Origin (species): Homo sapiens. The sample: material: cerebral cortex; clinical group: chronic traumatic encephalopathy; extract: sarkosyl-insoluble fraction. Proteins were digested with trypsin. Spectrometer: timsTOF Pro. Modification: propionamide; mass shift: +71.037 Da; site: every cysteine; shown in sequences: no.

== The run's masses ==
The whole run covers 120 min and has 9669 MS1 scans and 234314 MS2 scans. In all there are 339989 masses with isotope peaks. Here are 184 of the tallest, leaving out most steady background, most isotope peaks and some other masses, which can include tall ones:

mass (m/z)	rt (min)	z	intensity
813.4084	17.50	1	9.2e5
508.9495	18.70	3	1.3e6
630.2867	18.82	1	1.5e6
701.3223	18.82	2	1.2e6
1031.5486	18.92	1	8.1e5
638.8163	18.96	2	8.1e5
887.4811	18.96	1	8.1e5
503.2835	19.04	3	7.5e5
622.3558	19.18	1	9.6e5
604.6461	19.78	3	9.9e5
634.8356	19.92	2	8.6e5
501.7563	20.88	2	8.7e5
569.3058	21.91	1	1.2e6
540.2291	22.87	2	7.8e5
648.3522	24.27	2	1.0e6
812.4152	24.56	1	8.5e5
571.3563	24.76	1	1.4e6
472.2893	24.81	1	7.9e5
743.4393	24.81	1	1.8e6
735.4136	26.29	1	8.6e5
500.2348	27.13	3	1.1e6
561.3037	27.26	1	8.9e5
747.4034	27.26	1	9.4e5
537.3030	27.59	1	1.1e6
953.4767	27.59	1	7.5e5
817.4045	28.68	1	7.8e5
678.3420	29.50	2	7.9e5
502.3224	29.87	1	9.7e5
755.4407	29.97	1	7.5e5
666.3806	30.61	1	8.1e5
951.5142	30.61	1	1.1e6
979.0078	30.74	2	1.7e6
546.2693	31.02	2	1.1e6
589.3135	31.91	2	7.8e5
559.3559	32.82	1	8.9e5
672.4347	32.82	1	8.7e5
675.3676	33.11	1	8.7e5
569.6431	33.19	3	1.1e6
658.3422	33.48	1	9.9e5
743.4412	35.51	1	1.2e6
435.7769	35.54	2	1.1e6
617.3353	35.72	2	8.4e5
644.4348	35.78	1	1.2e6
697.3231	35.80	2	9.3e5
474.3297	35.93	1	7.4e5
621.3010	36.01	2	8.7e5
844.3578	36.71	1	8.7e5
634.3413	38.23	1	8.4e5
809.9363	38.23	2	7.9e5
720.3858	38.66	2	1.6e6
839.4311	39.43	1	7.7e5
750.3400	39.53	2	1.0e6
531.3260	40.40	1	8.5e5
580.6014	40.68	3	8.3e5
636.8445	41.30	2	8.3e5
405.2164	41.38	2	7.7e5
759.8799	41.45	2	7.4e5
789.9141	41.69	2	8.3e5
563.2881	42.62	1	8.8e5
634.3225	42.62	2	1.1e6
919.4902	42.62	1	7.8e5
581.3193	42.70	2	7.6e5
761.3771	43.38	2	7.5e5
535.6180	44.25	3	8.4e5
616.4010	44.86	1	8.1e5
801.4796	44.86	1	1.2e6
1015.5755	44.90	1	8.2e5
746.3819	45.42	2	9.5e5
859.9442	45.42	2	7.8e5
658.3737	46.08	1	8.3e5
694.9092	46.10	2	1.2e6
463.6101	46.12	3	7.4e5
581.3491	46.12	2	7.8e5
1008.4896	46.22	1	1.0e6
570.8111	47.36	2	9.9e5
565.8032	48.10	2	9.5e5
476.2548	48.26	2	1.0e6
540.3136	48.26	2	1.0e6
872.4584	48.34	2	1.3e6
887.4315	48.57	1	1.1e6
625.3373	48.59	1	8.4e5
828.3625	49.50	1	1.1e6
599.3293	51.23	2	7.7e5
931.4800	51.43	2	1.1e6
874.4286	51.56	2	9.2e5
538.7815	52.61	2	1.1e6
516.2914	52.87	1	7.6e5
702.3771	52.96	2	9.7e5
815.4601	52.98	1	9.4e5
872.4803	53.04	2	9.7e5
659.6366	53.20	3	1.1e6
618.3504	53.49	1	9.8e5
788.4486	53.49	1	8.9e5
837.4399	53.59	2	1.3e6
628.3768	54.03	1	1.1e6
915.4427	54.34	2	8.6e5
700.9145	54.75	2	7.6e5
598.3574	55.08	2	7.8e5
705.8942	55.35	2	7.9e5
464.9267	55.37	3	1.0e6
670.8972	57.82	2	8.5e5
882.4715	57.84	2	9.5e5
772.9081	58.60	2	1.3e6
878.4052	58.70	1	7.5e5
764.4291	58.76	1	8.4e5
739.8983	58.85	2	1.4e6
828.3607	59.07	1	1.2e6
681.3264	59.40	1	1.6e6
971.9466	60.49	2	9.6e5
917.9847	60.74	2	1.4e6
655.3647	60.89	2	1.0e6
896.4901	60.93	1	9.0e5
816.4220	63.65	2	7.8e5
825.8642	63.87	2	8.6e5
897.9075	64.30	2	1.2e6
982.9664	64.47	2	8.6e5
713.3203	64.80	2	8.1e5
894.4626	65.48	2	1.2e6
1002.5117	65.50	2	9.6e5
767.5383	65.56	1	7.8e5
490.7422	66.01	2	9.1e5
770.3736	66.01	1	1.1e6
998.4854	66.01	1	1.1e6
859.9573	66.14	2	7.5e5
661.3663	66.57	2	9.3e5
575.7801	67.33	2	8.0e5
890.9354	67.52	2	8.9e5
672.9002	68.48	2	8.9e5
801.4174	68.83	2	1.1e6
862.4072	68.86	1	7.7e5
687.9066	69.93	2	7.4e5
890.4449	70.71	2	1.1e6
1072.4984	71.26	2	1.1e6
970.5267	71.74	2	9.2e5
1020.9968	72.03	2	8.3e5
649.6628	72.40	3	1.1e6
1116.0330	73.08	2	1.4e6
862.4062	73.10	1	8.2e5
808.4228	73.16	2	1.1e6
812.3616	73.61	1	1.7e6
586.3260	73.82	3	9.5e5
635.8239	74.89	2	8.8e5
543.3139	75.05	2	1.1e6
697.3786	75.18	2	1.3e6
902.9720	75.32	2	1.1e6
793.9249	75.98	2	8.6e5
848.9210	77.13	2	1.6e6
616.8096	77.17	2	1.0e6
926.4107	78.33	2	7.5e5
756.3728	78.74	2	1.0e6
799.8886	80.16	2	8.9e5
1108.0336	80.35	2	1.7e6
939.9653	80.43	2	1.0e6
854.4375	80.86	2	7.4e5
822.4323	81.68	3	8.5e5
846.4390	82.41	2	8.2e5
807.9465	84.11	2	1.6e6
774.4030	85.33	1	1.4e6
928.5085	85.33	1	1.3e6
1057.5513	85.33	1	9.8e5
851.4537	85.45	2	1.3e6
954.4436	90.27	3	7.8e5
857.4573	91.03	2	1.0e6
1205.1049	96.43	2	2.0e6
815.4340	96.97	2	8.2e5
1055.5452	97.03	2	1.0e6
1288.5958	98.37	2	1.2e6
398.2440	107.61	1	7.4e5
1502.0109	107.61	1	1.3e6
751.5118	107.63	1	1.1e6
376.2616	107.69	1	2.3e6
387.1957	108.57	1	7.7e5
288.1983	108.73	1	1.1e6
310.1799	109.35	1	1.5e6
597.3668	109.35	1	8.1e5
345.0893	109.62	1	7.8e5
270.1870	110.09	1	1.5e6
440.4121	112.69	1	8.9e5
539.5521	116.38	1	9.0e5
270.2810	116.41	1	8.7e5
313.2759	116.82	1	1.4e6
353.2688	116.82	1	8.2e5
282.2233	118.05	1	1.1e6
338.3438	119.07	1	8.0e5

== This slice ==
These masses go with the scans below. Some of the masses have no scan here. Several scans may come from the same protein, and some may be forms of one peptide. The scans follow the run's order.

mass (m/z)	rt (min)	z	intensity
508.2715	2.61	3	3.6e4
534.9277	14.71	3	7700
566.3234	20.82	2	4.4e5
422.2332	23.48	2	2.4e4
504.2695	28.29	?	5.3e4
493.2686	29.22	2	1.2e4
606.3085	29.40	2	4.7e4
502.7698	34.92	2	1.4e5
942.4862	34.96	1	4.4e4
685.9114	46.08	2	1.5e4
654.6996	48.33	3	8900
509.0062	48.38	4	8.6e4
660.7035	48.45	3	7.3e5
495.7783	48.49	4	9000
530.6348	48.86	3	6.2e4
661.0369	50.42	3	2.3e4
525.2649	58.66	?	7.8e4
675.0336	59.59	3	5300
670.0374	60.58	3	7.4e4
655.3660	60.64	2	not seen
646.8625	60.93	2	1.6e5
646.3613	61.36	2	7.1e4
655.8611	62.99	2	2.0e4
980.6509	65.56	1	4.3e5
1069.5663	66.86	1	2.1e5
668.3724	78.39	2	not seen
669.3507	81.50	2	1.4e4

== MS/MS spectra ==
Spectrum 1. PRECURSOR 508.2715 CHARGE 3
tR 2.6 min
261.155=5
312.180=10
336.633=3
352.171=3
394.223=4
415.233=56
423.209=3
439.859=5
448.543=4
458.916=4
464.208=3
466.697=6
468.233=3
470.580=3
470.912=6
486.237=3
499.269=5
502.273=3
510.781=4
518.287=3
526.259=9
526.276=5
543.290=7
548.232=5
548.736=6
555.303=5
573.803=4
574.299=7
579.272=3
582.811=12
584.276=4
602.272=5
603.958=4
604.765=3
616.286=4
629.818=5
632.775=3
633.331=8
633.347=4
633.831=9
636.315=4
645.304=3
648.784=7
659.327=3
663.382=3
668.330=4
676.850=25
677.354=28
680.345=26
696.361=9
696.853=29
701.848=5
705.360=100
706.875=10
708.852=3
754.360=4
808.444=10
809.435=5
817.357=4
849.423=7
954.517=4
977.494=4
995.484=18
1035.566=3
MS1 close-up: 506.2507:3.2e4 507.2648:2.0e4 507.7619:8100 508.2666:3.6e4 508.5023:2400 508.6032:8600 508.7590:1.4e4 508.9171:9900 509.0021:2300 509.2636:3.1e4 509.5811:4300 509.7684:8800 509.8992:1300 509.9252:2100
Suggested sequence: IGSTENLKHQPGGGK (near certain, 99%)
Fragment assignments:
261.155,y3
415.233,y5
502.273,p-H2O+++
518.287,y10++
526.259,y6-NH3
543.290,y6
573.803,y11-H2O++
574.299,y11-NH3++
582.811,y11++
584.276,b6-H2O
602.272,b6
633.331,y12++
633.831,y12++ isotope
668.330,y13-NH3++
676.850,y13++
677.354,y13++ isotope
680.345,y7
696.361,y14-H2O++
696.853,y14-NH3++
705.360,y14++
808.444,y8
1035.566,y10

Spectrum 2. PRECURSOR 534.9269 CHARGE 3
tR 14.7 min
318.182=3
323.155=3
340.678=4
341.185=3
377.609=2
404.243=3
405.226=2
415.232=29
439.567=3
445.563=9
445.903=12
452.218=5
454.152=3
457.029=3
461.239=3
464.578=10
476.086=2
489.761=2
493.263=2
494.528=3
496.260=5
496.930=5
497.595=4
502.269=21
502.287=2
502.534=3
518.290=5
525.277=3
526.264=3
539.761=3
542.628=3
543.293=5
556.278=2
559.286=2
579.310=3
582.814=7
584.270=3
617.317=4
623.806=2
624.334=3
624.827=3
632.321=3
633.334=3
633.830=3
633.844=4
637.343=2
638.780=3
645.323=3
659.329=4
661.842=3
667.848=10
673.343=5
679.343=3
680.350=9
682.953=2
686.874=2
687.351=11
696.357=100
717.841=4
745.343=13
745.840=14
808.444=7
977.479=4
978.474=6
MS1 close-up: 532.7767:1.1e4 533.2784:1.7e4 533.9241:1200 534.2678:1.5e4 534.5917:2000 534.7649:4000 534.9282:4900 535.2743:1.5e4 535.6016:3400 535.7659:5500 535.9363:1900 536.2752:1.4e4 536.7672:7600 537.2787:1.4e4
Against scan 1, the neutral mass is about 79.97 Da heavier. Shared peaks include that scan's y5, y6, y7, y8, y10++, y11++ and y12++. Shifted by that mass, divided by the ion's charge: that scan's y14++ to 745.343.
Suggested sequence: IGS(+79.97)TENLKHQPGGGK (toss-up, 60%) or IGST(+79.97)ENLKHQPGGGK (long shot, 35%)
Fragment assignments for the first candidate:
318.182,y4
340.678,y7++
341.185,b4-H3PO4
415.232,y5
502.269,p-H3PO4+++
518.290,y10++
526.264,y6-NH3
543.293,y6
582.814,y11++
584.270,b6-H3PO4
624.334,y12-H2O++
624.827,y12-NH3++
633.334,y12++
633.830,y12++ isotope
667.848,y13-H3PO4++
680.350,y7
696.357,y14-H3PO4++
745.343,y14++
745.840,y14++ isotope
808.444,y8

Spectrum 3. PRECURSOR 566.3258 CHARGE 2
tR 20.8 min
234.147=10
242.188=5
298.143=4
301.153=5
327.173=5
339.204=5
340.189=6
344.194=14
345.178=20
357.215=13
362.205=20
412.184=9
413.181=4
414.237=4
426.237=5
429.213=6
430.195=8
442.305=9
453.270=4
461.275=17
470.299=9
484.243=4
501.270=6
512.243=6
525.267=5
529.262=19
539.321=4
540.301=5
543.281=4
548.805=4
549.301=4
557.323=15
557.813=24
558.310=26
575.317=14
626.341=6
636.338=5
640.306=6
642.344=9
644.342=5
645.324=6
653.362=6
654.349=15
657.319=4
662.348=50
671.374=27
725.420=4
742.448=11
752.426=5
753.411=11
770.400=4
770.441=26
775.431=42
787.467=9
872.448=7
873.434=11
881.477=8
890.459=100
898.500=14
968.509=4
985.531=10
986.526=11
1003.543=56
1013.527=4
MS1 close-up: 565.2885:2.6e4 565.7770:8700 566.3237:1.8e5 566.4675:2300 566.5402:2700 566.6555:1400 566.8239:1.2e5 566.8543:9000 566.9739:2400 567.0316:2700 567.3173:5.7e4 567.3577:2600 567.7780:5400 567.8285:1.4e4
Suggested sequence: KLDLSNVQSK (near certain, 99%)
Fragment assignments:
234.147,y2
242.188,b2
301.153,int SNV
339.204,b3-H2O
340.189,b3-NH3
344.194,y3-H2O
345.178,y3-NH3
357.215,b3
362.205,y3
414.237,int LSNV
429.213,int SNVQ
430.195,int DLSN
442.305,a4
453.270,b4-NH3
461.275,y4
470.299,b4
539.321,b5-H2O
540.301,b5-NH3
557.813,p-NH3++
558.310,p-NH3++ isotope
575.317,y5
644.342,y6-H2O
645.324,y6-NH3
653.362,b6-H2O
654.349,b6-NH3
662.348,y6
671.374,b6
742.448,a7
752.426,b7-H2O
753.411,b7-NH3
770.441,b7
775.431,y7
872.448,y8-H2O
873.434,y8-NH3
881.477,b8-NH3
890.459,y8
898.500,b8
968.509,b9-NH3
985.531,b9
986.526,y9-NH3
1003.543,y9

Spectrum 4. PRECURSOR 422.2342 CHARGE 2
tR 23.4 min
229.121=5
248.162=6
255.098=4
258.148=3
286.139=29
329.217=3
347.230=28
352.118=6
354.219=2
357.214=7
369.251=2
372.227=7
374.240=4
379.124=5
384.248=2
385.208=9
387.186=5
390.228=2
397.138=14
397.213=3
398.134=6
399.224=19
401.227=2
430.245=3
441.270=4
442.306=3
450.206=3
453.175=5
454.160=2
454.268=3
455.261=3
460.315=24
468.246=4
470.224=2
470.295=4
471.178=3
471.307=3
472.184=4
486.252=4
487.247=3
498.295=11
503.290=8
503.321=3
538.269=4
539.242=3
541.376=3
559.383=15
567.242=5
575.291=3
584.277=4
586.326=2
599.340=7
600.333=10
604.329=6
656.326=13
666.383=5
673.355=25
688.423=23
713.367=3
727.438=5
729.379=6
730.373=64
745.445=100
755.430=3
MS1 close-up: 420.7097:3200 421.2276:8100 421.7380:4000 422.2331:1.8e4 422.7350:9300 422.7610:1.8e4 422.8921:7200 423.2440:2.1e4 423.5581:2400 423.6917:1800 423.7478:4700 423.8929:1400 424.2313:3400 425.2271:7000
Suggested sequence: IGS(-18.01)TENLK (toss-up, 50%) or IGST(-18.01)ENLK (toss-up, 40%)
Fragment assignments for the first candidate:
357.214,y3-NH3
374.240,y3
470.224,b5
486.252,y4-NH3
503.290,y4
567.242,b6-NH3
584.277,b6
586.326,y5-H2O
604.329,y5
656.326,y6-NH3
673.355,y6
730.373,y7

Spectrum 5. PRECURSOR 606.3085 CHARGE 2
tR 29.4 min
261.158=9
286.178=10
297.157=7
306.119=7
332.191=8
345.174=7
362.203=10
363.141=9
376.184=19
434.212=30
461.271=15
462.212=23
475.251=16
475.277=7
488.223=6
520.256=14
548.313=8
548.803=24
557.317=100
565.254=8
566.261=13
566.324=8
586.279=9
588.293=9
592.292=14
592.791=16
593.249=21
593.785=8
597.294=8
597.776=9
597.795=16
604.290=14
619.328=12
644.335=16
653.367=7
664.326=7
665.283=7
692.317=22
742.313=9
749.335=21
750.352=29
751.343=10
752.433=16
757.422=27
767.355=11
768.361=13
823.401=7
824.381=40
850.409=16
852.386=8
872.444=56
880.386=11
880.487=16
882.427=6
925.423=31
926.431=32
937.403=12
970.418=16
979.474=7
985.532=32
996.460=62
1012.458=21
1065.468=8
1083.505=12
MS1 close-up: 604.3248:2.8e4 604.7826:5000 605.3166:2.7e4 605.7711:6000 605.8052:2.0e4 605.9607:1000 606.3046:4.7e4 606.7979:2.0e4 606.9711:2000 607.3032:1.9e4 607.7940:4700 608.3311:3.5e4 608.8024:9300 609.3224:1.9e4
Relative to scan 3, the neutral mass is about 79.97 Da heavier. The peaks in common include that scan's y3 and y4. Moved by the same mass: that scan's b6 to 751.343, b7 to 850.409, y6 to 742.313, y8 to 970.418, y9 to 1083.505.
Suggested sequence: KLDLS(+79.97)NVQSK (near certain, 98%)
Fragment assignments:
345.174,y3-NH3
362.203,y3
461.271,y4
557.317,p-H3PO4++
597.294,p-H2O++
597.795,p-NH3++
644.335,y6-H3PO4
653.367,b6-H3PO4
742.313,y6
751.343,b6
752.433,b7-H3PO4
757.422,y7-H3PO4
850.409,b7
872.444,y8-H3PO4
880.487,b8-H3PO4
970.418,y8
985.532,y9-H3PO4
1083.505,y9

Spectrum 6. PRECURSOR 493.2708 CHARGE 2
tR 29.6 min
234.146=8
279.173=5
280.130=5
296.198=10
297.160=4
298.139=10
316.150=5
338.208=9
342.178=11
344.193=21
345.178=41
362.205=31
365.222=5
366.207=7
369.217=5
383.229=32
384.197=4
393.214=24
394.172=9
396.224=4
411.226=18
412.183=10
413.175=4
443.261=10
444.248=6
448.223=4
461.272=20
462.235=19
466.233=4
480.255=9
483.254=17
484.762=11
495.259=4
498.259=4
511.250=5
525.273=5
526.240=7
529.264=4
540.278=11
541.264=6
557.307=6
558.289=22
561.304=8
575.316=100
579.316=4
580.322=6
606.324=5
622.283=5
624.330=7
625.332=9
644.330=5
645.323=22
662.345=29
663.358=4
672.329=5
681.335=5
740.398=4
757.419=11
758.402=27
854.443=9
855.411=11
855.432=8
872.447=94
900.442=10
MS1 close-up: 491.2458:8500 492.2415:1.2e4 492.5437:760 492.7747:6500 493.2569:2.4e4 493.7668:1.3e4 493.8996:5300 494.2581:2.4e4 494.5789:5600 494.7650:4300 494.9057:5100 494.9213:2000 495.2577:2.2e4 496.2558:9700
Relative to scan 3, this peptide measures about 146.11 Da lighter. Shared peaks include that scan's y2, y3, y4, y5 and y6. Shifted by that mass: that scan's b6 to 525.273 (b5 here), b7 to 624.330 (b6 here).
Suggested sequence: LD(-18.01)LSNVQSK (likely, 70%) or LDLS(-18.01)NVQSK (long shot, 5%)
Fragment assignments for the first candidate:
234.146,y2
280.130,int D(-18.01)LS-H2O
296.198,a3
298.139,int D(-18.01)LS
342.178,int NVQ
344.193,y3-H2O
345.178,y3-NH3
362.205,y3
383.229,a4
393.214,b4-H2O
411.226,b4
412.183,int D(-18.01)LSN
443.261,y4-H2O
444.248,y4-NH3
461.272,y4
484.762,p-NH3++
525.273,b5
557.307,y5-H2O
558.289,y5-NH3
575.316,y5
606.324,b6-H2O
624.330,b6
644.330,y6-H2O
645.323,y6-NH3
662.345,y6
757.419,y7-H2O
758.402,y7-NH3
854.443,y8-H2O
855.411,y8-NH3
872.447,y8

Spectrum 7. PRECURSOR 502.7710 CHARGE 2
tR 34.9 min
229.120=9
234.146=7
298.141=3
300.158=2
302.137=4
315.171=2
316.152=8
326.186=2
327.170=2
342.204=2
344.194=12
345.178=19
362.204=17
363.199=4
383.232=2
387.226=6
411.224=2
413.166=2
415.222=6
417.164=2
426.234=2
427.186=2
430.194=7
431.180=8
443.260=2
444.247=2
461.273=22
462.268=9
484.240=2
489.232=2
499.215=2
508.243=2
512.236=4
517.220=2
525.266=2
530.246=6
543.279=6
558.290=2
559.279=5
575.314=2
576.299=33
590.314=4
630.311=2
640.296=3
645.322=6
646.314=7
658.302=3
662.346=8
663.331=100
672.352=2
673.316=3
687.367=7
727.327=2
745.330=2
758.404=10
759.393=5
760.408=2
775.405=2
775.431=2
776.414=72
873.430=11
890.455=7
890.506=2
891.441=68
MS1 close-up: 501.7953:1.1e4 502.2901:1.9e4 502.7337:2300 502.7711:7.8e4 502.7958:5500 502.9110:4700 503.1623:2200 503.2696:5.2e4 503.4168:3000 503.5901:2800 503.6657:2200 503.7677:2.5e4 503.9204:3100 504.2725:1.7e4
Against scan 3, this peptide measures about 127.11 Da lighter. Recurring here: that scan's y2, y3 and y4.
Suggested sequence: LDLSN(+0.98)VQSK (near certain, 99%)
Fragment assignments:
229.120,b2
234.146,y2
298.141,int DLS-H2O
302.137,int SN(+0.98)V
316.152,int DLS
342.204,b3
344.194,y3-H2O
345.178,y3-NH3
362.204,y3
411.224,b4-H2O
415.222,int LSN(+0.98)V
430.194,int SN(+0.98)VQ
431.180,int DLSN(+0.98)
443.260,y4-H2O
444.247,y4-NH3
461.273,y4
558.290,y5-H2O
559.279,y5-NH3
576.299,y5
645.322,y6-H2O
646.314,y6-NH3
663.331,y6
758.404,y7-H2O
759.393,y7-NH3
776.414,y7
873.430,y8-H2O
891.441,y8

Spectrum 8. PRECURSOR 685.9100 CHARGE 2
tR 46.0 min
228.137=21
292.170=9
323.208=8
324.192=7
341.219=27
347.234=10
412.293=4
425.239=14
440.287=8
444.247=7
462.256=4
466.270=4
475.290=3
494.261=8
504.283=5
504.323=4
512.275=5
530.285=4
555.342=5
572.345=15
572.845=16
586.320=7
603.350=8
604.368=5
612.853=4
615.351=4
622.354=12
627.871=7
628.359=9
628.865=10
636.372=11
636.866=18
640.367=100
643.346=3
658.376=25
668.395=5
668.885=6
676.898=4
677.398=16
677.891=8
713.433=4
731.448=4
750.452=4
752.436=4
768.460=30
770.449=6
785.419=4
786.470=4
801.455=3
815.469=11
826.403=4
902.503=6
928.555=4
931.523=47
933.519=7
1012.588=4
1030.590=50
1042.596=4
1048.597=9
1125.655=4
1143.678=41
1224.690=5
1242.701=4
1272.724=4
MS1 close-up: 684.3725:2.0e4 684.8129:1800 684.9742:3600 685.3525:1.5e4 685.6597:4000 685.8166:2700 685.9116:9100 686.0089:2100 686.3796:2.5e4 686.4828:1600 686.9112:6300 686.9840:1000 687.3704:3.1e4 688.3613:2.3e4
Suggested sequence: VQIVYKPVDLS(-18.01)K (toss-up, 60%) or VQIVYKPVD(-18.01)LSK (long shot, 25%)
Fragment assignments for the first candidate:
228.137,b2
323.208,b3-H2O
324.192,b3-NH3
341.219,b3
412.293,a4
425.239,int PVDL
440.287,b4
444.247,y4
466.270,y8++
494.261,int PVDLS(-18.01)
504.283,int QIVY
572.345,y10++
572.845,y10++ isotope
586.320,b5-NH3
603.350,b5
612.853,b11++
622.354,y6-H2O
636.372,y11++
640.367,y6
676.898,p-H2O++
677.398,p-NH3++
713.433,b6-H2O
731.448,b6
750.452,y7-H2O
768.460,y7
931.523,y8
1012.588,y9-H2O
1030.590,y9
1042.596,b9
1125.655,y10-H2O
1143.678,y10
1224.690,b11

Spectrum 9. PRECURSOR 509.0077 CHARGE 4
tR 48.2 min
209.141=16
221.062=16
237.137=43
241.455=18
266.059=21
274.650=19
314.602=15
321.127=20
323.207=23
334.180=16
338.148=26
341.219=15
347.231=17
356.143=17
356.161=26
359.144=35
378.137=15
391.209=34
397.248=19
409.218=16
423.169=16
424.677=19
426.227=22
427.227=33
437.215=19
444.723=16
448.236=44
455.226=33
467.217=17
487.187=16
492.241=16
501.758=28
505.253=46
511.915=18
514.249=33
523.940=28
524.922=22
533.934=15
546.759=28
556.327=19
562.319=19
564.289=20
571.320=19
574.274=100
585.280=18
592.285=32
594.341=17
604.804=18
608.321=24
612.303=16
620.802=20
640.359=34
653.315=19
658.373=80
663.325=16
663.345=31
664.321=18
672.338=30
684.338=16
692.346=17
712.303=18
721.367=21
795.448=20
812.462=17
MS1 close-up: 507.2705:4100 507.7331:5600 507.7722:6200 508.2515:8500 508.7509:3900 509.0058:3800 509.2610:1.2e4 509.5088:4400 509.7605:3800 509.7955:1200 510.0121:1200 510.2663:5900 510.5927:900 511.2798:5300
Suggested sequence: HVPGGGSVQIVYKPVDLSK, carrying an iron(III) ion in place of three protons (+52.911 Da) at an undetermined site (long shot, 25%)
Fragment assignments:
209.141,a2
237.137,b2
341.219,int VQI
347.231,y3
356.143,y6++
391.209,b4
448.236,b5
455.226,int PGGGSV
505.253,b6
564.289,a7
574.274,b7-H2O
592.285,b7
663.325,y11-NH3++
721.367,y12++

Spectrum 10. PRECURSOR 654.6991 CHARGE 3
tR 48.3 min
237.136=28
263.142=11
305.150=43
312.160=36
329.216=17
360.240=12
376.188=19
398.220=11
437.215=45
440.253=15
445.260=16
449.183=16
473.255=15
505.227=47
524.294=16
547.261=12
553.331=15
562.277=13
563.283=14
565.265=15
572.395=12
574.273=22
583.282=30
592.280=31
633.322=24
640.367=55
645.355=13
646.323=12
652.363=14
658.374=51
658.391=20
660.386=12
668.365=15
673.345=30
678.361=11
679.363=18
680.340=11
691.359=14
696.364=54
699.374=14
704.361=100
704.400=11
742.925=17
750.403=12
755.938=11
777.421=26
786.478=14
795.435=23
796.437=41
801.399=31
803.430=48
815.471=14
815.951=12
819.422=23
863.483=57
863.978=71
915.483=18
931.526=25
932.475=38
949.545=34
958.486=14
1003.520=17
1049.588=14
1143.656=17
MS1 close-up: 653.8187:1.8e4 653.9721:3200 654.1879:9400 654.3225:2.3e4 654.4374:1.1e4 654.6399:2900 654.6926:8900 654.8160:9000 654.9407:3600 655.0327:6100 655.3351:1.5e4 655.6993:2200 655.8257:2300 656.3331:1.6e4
Suggested sequence: unknown

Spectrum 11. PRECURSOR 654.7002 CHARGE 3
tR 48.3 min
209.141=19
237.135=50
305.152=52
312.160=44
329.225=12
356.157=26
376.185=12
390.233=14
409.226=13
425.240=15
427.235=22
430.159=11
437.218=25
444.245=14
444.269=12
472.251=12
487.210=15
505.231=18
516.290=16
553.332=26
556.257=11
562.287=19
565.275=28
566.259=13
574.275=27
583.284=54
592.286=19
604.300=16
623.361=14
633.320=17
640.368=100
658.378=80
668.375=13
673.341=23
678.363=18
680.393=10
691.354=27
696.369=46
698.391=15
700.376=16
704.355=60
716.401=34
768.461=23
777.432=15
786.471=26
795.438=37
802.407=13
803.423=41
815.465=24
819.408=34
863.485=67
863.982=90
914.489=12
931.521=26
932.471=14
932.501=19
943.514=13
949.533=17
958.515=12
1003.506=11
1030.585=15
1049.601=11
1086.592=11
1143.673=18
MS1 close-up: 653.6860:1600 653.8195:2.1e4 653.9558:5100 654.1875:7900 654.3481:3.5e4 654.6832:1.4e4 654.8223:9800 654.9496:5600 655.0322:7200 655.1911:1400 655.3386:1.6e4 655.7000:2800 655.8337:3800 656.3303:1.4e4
Suggested sequence: unknown

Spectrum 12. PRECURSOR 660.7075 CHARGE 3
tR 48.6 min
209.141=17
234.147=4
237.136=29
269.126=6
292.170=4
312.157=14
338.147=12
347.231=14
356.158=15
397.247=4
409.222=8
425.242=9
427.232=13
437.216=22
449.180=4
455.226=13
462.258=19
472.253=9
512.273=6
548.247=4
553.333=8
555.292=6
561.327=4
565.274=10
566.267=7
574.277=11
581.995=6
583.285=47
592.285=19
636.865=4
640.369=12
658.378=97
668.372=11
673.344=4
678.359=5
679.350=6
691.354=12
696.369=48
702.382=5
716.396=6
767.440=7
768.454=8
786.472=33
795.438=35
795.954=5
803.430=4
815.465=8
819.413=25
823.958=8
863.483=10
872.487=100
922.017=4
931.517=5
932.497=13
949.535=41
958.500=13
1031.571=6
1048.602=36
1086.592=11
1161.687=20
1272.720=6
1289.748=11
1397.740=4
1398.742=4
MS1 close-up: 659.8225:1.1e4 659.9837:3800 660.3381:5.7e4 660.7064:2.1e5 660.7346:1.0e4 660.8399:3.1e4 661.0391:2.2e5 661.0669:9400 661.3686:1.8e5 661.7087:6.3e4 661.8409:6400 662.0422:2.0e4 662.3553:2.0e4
Suggested sequence: HVPGGGSVQIVYKPVDLSK (near certain, 99%)
Fragment assignments:
209.141,a2
234.147,y2
237.136,b2
269.126,int PGGG
312.157,int PVD
347.231,y3
356.158,int PGGGS
425.242,int PVDL
455.226,int PGGGSV
462.258,y4
512.273,int PVDLS
561.327,y5
574.277,b7-H2O
581.995,y17+++
592.285,b7
636.865,y11-NH3++
640.369,y6-H2O
658.378,y6
673.344,b8-H2O
691.354,b8
768.454,y7-H2O
786.472,y7
795.438,y15++
819.413,b9
823.958,y16++
863.483,y17-H2O++
872.487,y17++
922.017,y18++
931.517,y8-H2O
932.497,b10
949.535,y8
1031.571,b11
1048.602,y9
1161.687,y10
1272.720,y11-NH3
1289.748,y11

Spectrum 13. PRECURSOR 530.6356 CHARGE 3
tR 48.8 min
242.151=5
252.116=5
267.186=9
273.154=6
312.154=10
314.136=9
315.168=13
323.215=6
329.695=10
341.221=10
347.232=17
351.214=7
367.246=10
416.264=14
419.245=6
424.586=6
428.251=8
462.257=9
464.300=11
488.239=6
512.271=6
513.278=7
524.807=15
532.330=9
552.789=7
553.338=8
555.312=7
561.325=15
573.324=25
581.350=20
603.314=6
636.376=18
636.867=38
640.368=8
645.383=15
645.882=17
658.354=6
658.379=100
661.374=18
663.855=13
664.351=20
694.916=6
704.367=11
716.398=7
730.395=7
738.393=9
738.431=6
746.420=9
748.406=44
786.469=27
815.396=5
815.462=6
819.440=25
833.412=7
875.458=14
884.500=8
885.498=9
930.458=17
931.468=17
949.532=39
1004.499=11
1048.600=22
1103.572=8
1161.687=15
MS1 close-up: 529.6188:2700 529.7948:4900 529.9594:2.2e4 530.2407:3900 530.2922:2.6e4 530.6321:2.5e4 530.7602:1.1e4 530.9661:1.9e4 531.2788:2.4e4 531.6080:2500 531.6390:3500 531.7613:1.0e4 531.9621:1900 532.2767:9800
Against scan 12, the neutral mass is about 390.22 Da lighter. The peaks in common include scan 12's y3, y4, y5, y6, y7, y8, y9 and y10.
Suggested sequence: GGSVQIVYKPVDLSK (near certain, 99%)
Fragment assignments:
242.151,int QI
312.154,int PVD
315.168,int SVQ
329.695,y6++
341.221,int VQI
347.232,y3
428.251,int SVQI
462.257,y4
512.271,int PVDLS
524.807,y9++
561.325,y5
581.350,y10++
636.376,y11-H2O++
636.867,y11-NH3++
640.368,y6-H2O
645.383,y11++
645.882,y11++ isotope
658.379,y6
694.916,y12++
738.431,y13++
786.469,y7
949.532,y8
1048.600,y9
1161.687,y10

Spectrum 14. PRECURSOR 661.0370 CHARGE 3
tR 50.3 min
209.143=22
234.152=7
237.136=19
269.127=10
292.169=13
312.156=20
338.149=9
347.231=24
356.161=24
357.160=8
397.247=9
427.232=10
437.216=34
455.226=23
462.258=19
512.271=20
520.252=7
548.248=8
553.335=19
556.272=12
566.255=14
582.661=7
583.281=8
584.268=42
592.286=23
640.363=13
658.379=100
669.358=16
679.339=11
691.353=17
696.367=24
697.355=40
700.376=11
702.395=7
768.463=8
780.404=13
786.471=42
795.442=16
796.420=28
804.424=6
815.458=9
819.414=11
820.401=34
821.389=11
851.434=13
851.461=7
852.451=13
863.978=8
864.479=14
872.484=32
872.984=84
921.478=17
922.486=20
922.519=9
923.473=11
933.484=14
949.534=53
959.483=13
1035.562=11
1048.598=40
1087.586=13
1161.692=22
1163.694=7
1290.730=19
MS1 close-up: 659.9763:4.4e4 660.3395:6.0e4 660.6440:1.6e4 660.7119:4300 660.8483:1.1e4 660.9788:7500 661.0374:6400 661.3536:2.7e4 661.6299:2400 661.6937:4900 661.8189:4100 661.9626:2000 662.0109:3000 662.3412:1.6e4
Compared with scan 12, this peptide measures about 0.99 Da heavier. Recurring here: that scan's b8, y3, y4, y6, y7, y8, y9 and y10. Shifted by that mass, divided by the ion's charge: that scan's b9 to 820.401, b10 to 933.484, y11 to 1290.730, y17++ to 872.984, y18++ to 922.519.
Suggested sequence: HVPGGGSVQ(+0.98)IVYKPVDLSK (very likely, 95%)
Fragment assignments:
209.143,a2
237.136,b2
269.127,int PGGG
292.169,int YK
312.156,int PVD
347.231,y3
356.161,int PGGGS
455.226,int PGGGSV
462.258,y4
512.271,int PVDLS
592.286,b7
640.363,y6-H2O
658.379,y6
691.353,b8
768.463,y7-H2O
786.471,y7
815.458,y16-H2O++
820.401,b9
863.978,y17-H2O++
864.479,y17-NH3++
872.984,y17++
922.519,y18++
933.484,b10
949.534,y8
1048.598,y9
1161.692,y10
1290.730,y11

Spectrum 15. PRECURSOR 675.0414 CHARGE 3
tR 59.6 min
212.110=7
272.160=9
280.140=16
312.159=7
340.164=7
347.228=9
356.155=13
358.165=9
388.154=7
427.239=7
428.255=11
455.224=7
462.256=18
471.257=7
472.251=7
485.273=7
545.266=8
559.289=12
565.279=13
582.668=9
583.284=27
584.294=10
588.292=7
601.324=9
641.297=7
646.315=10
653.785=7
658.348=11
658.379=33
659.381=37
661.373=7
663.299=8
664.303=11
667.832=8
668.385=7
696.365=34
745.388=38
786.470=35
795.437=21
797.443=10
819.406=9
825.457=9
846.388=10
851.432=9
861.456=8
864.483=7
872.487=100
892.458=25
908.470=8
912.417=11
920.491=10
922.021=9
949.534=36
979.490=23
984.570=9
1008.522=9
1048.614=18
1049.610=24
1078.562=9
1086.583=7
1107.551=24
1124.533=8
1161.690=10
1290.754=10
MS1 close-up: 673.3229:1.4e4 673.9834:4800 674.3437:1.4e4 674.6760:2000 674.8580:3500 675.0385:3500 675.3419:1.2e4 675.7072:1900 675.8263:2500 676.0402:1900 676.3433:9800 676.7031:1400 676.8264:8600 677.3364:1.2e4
Compared with scan 12, the neutral mass is about 43.00 Da heavier. The peaks in common include scan 12's y6, y7, y8, y9, y10, y15++, y17++ and y18++. Moved by the same mass: scan 12's b2 to 280.140.
Suggested sequence: (+43.01)-HVPGGGSVQIVYKPVDLSK (very likely, 85%)
Fragment assignments:
272.160,y5-H2O++
280.140,b2
347.228,y3
356.155,int PGGGS
455.224,int PGGGSV
462.256,y4
658.379,y6
786.470,y7
795.437,y15++
872.487,y17++
922.021,y18++
949.534,y8
1048.614,y9
1161.690,y10

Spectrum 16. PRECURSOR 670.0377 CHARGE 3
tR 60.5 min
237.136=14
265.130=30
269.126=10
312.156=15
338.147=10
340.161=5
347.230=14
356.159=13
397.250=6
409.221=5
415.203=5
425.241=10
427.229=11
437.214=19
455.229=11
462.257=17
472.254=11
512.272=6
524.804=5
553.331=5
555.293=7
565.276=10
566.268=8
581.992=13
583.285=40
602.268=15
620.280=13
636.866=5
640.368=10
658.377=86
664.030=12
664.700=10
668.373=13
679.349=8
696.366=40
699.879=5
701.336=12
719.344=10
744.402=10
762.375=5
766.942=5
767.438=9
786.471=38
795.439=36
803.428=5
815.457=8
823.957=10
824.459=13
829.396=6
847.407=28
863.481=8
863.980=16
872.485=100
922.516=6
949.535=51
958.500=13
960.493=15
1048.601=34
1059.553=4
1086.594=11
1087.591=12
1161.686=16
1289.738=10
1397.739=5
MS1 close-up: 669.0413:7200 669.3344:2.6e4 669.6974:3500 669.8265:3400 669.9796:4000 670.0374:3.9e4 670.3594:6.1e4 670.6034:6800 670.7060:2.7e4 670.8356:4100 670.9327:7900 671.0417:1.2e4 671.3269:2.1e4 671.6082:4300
Against scan 12, this peptide measures about 27.99 Da heavier. Recurring here: that scan's y8, y9, y10, y11, y15++, y16++, y17++ and y17+++. Shifted by that mass: scan 12's b2 to 265.130, b7 to 620.280, b8 to 719.344, b9 to 847.407, b10 to 960.493.
Suggested sequence: (+27.99)-HVPGGGSVQIVYKPVDLSK (likely, 70%)
Fragment assignments:
237.136,a2
265.130,b2
269.126,int PGGG
312.156,int PVD
347.230,y3
356.159,int PGGGS
415.203,b9-H2O++
425.241,int PVDL
462.257,y4
512.272,int PVDLS
524.804,y9++
581.992,y17+++
602.268,b7-H2O
620.280,b7
636.866,y11-NH3++
640.368,y6-H2O
658.377,y6
664.030,p-H2O+++
701.336,b8-H2O
719.344,b8
766.942,y14++
786.471,y7
795.439,y15++
815.457,y16-NH3++
823.957,y16++
824.459,y16++ isotope
829.396,b9-H2O
847.407,b9
863.481,y17-H2O++
863.980,y17-NH3++
872.485,y17++
949.535,y8
960.493,b10
1048.601,y9
1059.553,b11
1161.686,y10
1289.738,y11

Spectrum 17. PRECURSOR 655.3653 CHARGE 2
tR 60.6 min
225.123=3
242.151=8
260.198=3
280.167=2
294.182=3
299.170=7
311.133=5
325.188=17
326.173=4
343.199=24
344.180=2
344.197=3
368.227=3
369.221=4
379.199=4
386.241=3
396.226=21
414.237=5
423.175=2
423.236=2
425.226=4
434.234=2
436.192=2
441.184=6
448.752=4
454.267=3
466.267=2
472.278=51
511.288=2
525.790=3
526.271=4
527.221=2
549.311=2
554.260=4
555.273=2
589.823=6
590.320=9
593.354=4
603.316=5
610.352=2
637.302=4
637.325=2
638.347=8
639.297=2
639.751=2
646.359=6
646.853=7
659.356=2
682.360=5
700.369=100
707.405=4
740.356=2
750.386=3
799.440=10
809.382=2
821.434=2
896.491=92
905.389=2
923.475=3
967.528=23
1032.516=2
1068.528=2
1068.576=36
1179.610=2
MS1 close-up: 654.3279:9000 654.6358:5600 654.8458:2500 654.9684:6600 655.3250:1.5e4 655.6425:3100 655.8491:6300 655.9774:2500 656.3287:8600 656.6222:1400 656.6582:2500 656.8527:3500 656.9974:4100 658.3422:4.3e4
Suggested sequence: LQTAPVPMPDLK (near certain, 99%)
Fragment assignments:
225.123,b2-NH3
242.151,b2
260.198,y2
294.182,int PVP
325.188,b3-H2O
326.173,b3-NH3
343.199,b3
386.241,a4
396.226,b4-H2O
414.237,b4
441.184,int PMPD
448.752,y8++
454.267,y4-H2O
472.278,y4
511.288,b5
525.790,y10-H2O++
526.271,y10-NH3++
589.823,y11-H2O++
603.316,y5
610.352,b6
637.302,int PVPMPD
646.359,p-H2O++
646.853,p-NH3++
682.360,y6-H2O
700.369,y6
707.405,b7
799.440,y7
821.434,b8-NH3
896.491,y8
967.528,y9
1032.516,b10-H2O
1068.576,y10
1179.610,y11-NH3

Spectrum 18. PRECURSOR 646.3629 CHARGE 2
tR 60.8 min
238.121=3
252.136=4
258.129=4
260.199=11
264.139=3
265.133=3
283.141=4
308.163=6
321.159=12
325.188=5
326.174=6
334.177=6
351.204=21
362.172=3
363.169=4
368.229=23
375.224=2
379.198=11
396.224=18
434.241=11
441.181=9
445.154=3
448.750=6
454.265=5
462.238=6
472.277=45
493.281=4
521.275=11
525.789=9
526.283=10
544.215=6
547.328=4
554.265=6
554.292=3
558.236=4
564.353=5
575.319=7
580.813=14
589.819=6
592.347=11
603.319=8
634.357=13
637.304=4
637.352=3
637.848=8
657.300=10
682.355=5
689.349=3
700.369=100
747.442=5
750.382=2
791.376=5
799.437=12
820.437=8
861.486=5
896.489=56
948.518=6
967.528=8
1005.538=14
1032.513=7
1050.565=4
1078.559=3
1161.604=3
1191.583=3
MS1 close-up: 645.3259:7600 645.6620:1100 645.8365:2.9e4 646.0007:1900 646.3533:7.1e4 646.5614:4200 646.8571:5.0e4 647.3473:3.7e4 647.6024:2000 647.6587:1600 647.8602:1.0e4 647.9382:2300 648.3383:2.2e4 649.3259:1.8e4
Relative to scan 17, this peptide measures about 18.00 Da lighter. Shared peaks include that scan's y2, y4, y5, y6, y7, y8, y8++ and y9. Shifted by that mass: scan 17's b3 to 325.188, b4 to 396.224, b5 to 493.281, b6 to 592.347, y10 to 1050.565.
Suggested sequence: LQT(-18.01)APVPMPDLK (very likely, 90%)
Fragment assignments:
252.136,int T(-18.01)AP
260.199,y2
283.141,int QT(-18.01)A
308.163,b3-NH3
325.188,b3
326.174,int PDL
351.204,int T(-18.01)APV
368.229,a4
375.224,y3
379.198,b4-NH3
396.224,b4
441.181,int PMPD
448.750,y8++
454.265,y4-H2O
472.277,y4
493.281,b5
525.789,y10++
554.265,int PMPDL
564.353,a6
575.319,b6-NH3
580.813,y11-H2O++
589.819,y11++
592.347,b6
603.319,y5
637.304,int PVPMPD
637.352,p-H2O++
637.848,p-NH3++
682.355,y6-H2O
700.369,y6
799.437,y7
820.437,b8
896.489,y8
967.528,y9
1032.513,b10
1050.565,y10
1161.604,y11-NH3

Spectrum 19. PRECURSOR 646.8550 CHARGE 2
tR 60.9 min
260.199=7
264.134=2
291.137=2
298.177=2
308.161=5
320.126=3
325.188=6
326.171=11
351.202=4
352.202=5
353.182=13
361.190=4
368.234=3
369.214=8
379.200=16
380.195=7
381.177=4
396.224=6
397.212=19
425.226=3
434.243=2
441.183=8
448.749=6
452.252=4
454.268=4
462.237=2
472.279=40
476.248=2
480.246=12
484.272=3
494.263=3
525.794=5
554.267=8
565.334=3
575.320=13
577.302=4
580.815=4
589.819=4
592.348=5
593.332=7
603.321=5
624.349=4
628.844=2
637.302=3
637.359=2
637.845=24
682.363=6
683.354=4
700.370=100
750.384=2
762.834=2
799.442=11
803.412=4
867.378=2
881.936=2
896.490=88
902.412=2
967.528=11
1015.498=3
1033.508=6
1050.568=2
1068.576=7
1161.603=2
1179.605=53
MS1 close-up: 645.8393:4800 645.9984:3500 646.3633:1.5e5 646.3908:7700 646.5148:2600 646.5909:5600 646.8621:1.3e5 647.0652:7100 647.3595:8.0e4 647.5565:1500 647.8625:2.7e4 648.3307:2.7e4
Compared with scan 17, the neutral mass is about 17.02 Da lighter. The peaks in common include scan 17's y4, y5, y6, y7, y8, y8++, y9 and y10. Moved by the same mass: scan 17's b3 to 326.171, b4 to 397.212, b5 to 494.263, b6 to 593.332.
Suggested sequence: LQ(-17.03)TAPVPMPDLK (likely, 75%)
Fragment assignments:
260.199,y2
298.177,a3
308.161,b3-H2O
326.171,b3
369.214,a4
379.200,b4-H2O
381.177,int Q(-17.03)TAP
397.212,b4
425.226,int PVPM
441.183,int PMPD
448.749,y8++
454.268,y4-H2O
472.279,y4
476.248,b5-H2O
484.272,y9++
494.263,b5
525.794,y10-H2O++
554.267,int PMPDL
565.334,a6
575.320,b6-H2O
593.332,b6
603.321,y5
637.302,int PVPMPD
637.845,p-H2O++
682.363,y6-H2O
683.354,y6-NH3
700.370,y6
799.442,y7
803.412,b8-H2O
896.490,y8
967.528,y9
1015.498,b10-H2O
1033.508,b10
1050.568,y10-H2O
1068.576,y10
1161.603,y11-H2O
1179.605,y11

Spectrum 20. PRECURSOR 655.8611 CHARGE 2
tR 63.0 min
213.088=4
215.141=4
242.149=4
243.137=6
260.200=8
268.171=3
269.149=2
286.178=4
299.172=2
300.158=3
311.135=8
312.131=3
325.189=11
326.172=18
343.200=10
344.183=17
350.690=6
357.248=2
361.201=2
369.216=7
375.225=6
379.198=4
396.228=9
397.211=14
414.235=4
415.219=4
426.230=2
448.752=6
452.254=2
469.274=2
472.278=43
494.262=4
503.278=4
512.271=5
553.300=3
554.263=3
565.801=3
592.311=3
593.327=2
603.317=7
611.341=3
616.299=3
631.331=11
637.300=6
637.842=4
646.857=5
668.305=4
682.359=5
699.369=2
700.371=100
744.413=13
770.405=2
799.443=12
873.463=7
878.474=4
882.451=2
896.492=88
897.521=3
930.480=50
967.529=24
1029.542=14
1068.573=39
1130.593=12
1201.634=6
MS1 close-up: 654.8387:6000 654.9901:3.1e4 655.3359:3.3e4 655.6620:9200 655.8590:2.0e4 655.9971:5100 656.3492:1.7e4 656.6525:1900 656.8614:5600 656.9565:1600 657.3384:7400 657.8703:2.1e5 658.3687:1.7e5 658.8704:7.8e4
Against scan 17, this peptide measures about 0.99 Da heavier. The peaks in common include that scan's y4, y5, y6, y7, y8, y8++, y9 and y10. Shifted by that mass: that scan's b2 to 243.137, b3 to 344.183, b4 to 415.219, b5 to 512.271, b6 to 611.341.
Suggested sequence: LQ(+0.98)TAPVPMPDLK (very likely, 95%)
Fragment assignments:
213.088,int PD
215.141,a2
243.137,b2
260.200,y2
326.172,b3-H2O
344.183,b3
350.690,y6++
369.216,int TAPV
375.225,y3
397.211,b4-H2O
415.219,b4
448.752,y8++
472.278,y4
494.262,b5-H2O
512.271,b5
554.263,int PMPDL
593.327,b6-H2O
603.317,y5
611.341,b6
637.300,int PVPMPD
646.857,p-H2O++
682.359,y6-H2O
700.371,y6
799.443,y7
878.474,y8-H2O
896.492,y8
967.529,y9
1068.573,y10

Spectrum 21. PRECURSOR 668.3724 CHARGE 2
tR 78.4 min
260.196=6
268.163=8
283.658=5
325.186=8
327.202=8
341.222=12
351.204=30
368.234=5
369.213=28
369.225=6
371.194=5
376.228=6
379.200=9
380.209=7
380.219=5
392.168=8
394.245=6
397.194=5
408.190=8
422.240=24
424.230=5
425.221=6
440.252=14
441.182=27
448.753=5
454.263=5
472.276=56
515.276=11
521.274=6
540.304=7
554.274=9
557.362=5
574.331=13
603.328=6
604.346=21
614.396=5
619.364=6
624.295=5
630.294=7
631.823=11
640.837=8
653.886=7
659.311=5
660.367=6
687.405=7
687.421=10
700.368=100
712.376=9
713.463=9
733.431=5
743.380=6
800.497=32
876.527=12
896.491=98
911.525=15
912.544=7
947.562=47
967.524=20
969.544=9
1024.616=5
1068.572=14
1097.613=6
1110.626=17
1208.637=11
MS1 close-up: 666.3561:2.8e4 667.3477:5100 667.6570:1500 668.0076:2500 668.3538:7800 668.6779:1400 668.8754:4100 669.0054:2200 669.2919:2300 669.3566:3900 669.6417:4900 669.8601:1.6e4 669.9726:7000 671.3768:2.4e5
Against scan 17, the neutral mass is about 26.01 Da heavier. The peaks in common include scan 17's y2, y4, y5, y6, y8, y8++, y9 and y10. Moved by the same mass: scan 17's b2 to 268.163, b3 to 369.213, b4 to 440.252, b7 to 733.431.
Suggested sequence: (+26.02)-LQTAPVPMPDLK (very likely, 90%)
Fragment assignments:
260.196,y2
268.163,b2
341.222,a3
351.204,b3-H2O
369.213,b3
422.240,b4-H2O
425.221,int PVPM
440.252,b4
441.182,int PMPD
448.753,y8++
454.263,y4-H2O
472.276,y4
603.328,y5
700.368,y6
733.431,b7
896.491,y8
967.524,y9
1068.572,y10

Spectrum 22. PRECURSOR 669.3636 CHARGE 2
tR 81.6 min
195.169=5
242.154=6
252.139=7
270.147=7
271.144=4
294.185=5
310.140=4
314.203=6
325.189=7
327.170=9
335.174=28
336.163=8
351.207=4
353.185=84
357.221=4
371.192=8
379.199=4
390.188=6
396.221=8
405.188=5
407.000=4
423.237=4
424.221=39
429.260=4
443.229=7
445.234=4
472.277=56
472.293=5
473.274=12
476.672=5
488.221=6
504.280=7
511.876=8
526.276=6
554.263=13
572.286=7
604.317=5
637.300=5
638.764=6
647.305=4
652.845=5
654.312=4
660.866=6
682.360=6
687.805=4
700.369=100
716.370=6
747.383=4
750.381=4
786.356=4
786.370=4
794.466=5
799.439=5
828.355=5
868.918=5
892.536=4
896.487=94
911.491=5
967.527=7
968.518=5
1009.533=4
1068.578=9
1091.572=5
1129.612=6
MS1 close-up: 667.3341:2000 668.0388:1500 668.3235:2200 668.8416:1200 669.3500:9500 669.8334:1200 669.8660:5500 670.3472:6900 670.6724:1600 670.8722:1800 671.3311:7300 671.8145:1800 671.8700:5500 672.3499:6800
Relative to scan 17, the neutral mass is about 28.00 Da heavier. Recurring here: that scan's y4, y6, y7, y8, y9 and y10. Moved by the same mass: that scan's b2 to 270.147, b3 to 371.192.
Suggested sequence: (+27.99)-LQTAPVPMPDLK (very likely, 90%)
Fragment assignments:
270.147,b2
353.185,b3-H2O
371.192,b3
424.221,b4-H2O
472.277,y4
526.276,y10-NH3++
554.263,int PMPDL
637.300,int PVPMPD
682.360,y6-H2O
700.369,y6
799.439,y7
896.487,y8
967.527,y9
1068.578,y10

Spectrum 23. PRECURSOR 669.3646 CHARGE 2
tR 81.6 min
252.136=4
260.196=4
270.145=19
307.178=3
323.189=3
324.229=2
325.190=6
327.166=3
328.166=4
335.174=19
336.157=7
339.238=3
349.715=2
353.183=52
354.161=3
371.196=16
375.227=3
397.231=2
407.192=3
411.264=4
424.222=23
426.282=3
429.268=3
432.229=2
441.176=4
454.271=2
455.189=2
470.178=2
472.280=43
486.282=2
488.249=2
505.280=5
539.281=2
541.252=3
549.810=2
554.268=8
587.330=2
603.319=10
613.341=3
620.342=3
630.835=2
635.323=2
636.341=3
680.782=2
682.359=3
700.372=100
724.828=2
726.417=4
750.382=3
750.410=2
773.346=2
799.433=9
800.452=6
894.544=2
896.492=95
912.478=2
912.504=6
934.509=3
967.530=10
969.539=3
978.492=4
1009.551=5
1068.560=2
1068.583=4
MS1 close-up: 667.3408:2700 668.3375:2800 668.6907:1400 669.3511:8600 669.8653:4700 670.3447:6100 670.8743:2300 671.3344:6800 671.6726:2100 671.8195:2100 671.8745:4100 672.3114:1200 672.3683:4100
Same precursor as scan 22 and at about the same time. The peaks in common include scan 22's b2, b3, y4, y6, y7, y8, y9 and y10.
Suggested sequence: (+27.99)-LQTAPVPMPDLK (very likely, 90%)
Fragment assignments:
252.136,b2-H2O
260.196,y2
270.145,b2
353.183,b3-H2O
354.161,b3-NH3
371.196,b3
375.227,y3
424.222,b4-H2O
454.271,y4-H2O
472.280,y4
539.281,b5
554.268,int PMPDL
603.319,y5
620.342,b6-H2O
682.359,y6-H2O
700.372,y6
799.433,y7
896.492,y8
967.530,y9
1068.583,y10

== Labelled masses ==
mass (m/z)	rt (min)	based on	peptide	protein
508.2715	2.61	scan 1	IGSTENLKHQPGGGK	MAPT
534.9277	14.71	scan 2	IGS(+79.97)TENLKHQPGGGK (site uncertain)	MAPT
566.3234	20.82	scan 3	KLDLSNVQSK	MAPT
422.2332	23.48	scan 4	IGS(-18.01)TENLK (site uncertain)	MAPT
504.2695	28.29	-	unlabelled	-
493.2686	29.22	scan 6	LD(-18.01)LSNVQSK (uncertain)	MAPT, if the peptide is right
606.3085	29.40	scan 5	KLDLS(+79.97)NVQSK	MAPT
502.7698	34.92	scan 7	LDLSN(+0.98)VQSK	MAPT
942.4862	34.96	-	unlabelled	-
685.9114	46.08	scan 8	VQIVYKPVDLS(-18.01)K (site uncertain)	MAPT
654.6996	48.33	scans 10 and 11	unlabelled	-
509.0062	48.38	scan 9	HVPGGGSVQIVYKPVDLSK with an iron(III) ion in place of three protons (+52.911 Da) (unlocalised) (only a guess)	MAPT, if the peptide is right
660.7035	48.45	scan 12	HVPGGGSVQIVYKPVDLSK	MAPT
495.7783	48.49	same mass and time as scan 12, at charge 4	HVPGGGSVQIVYKPVDLSK	MAPT
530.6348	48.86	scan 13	GGSVQIVYKPVDLSK	MAPT
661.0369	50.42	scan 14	HVPGGGSVQ(+0.98)IVYKPVDLSK	MAPT
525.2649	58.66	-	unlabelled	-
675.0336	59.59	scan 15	(+43.01)-HVPGGGSVQIVYKPVDLSK	MAPT
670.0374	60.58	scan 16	(+27.99)-HVPGGGSVQIVYKPVDLSK (uncertain)	MAPT, if the peptide is right
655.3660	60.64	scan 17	LQTAPVPMPDLK	MAPT
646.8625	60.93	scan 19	LQ(-17.03)TAPVPMPDLK (uncertain)	MAPT, if the peptide is right
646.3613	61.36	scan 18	LQT(-18.01)APVPMPDLK	MAPT
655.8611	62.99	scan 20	LQ(+0.98)TAPVPMPDLK	MAPT
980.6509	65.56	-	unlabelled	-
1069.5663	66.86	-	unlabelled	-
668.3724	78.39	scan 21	(+26.02)-LQTAPVPMPDLK	MAPT
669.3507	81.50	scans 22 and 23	(+27.99)-LQTAPVPMPDLK	MAPT

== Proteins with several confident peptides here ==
- Scans 1, 2, 3, 4, 5, 7, 8, 12, 13, 14, 15, 17, 18, 20, 21, 22 and 23: 8 peptides of Microtubule-associated protein tau (MAPT, P10636). These scans cover residues 560-571, 577-591, 598-607 and 616-634 of its 758 residues. Scans 6, 9, 16 and 19 may belong here too.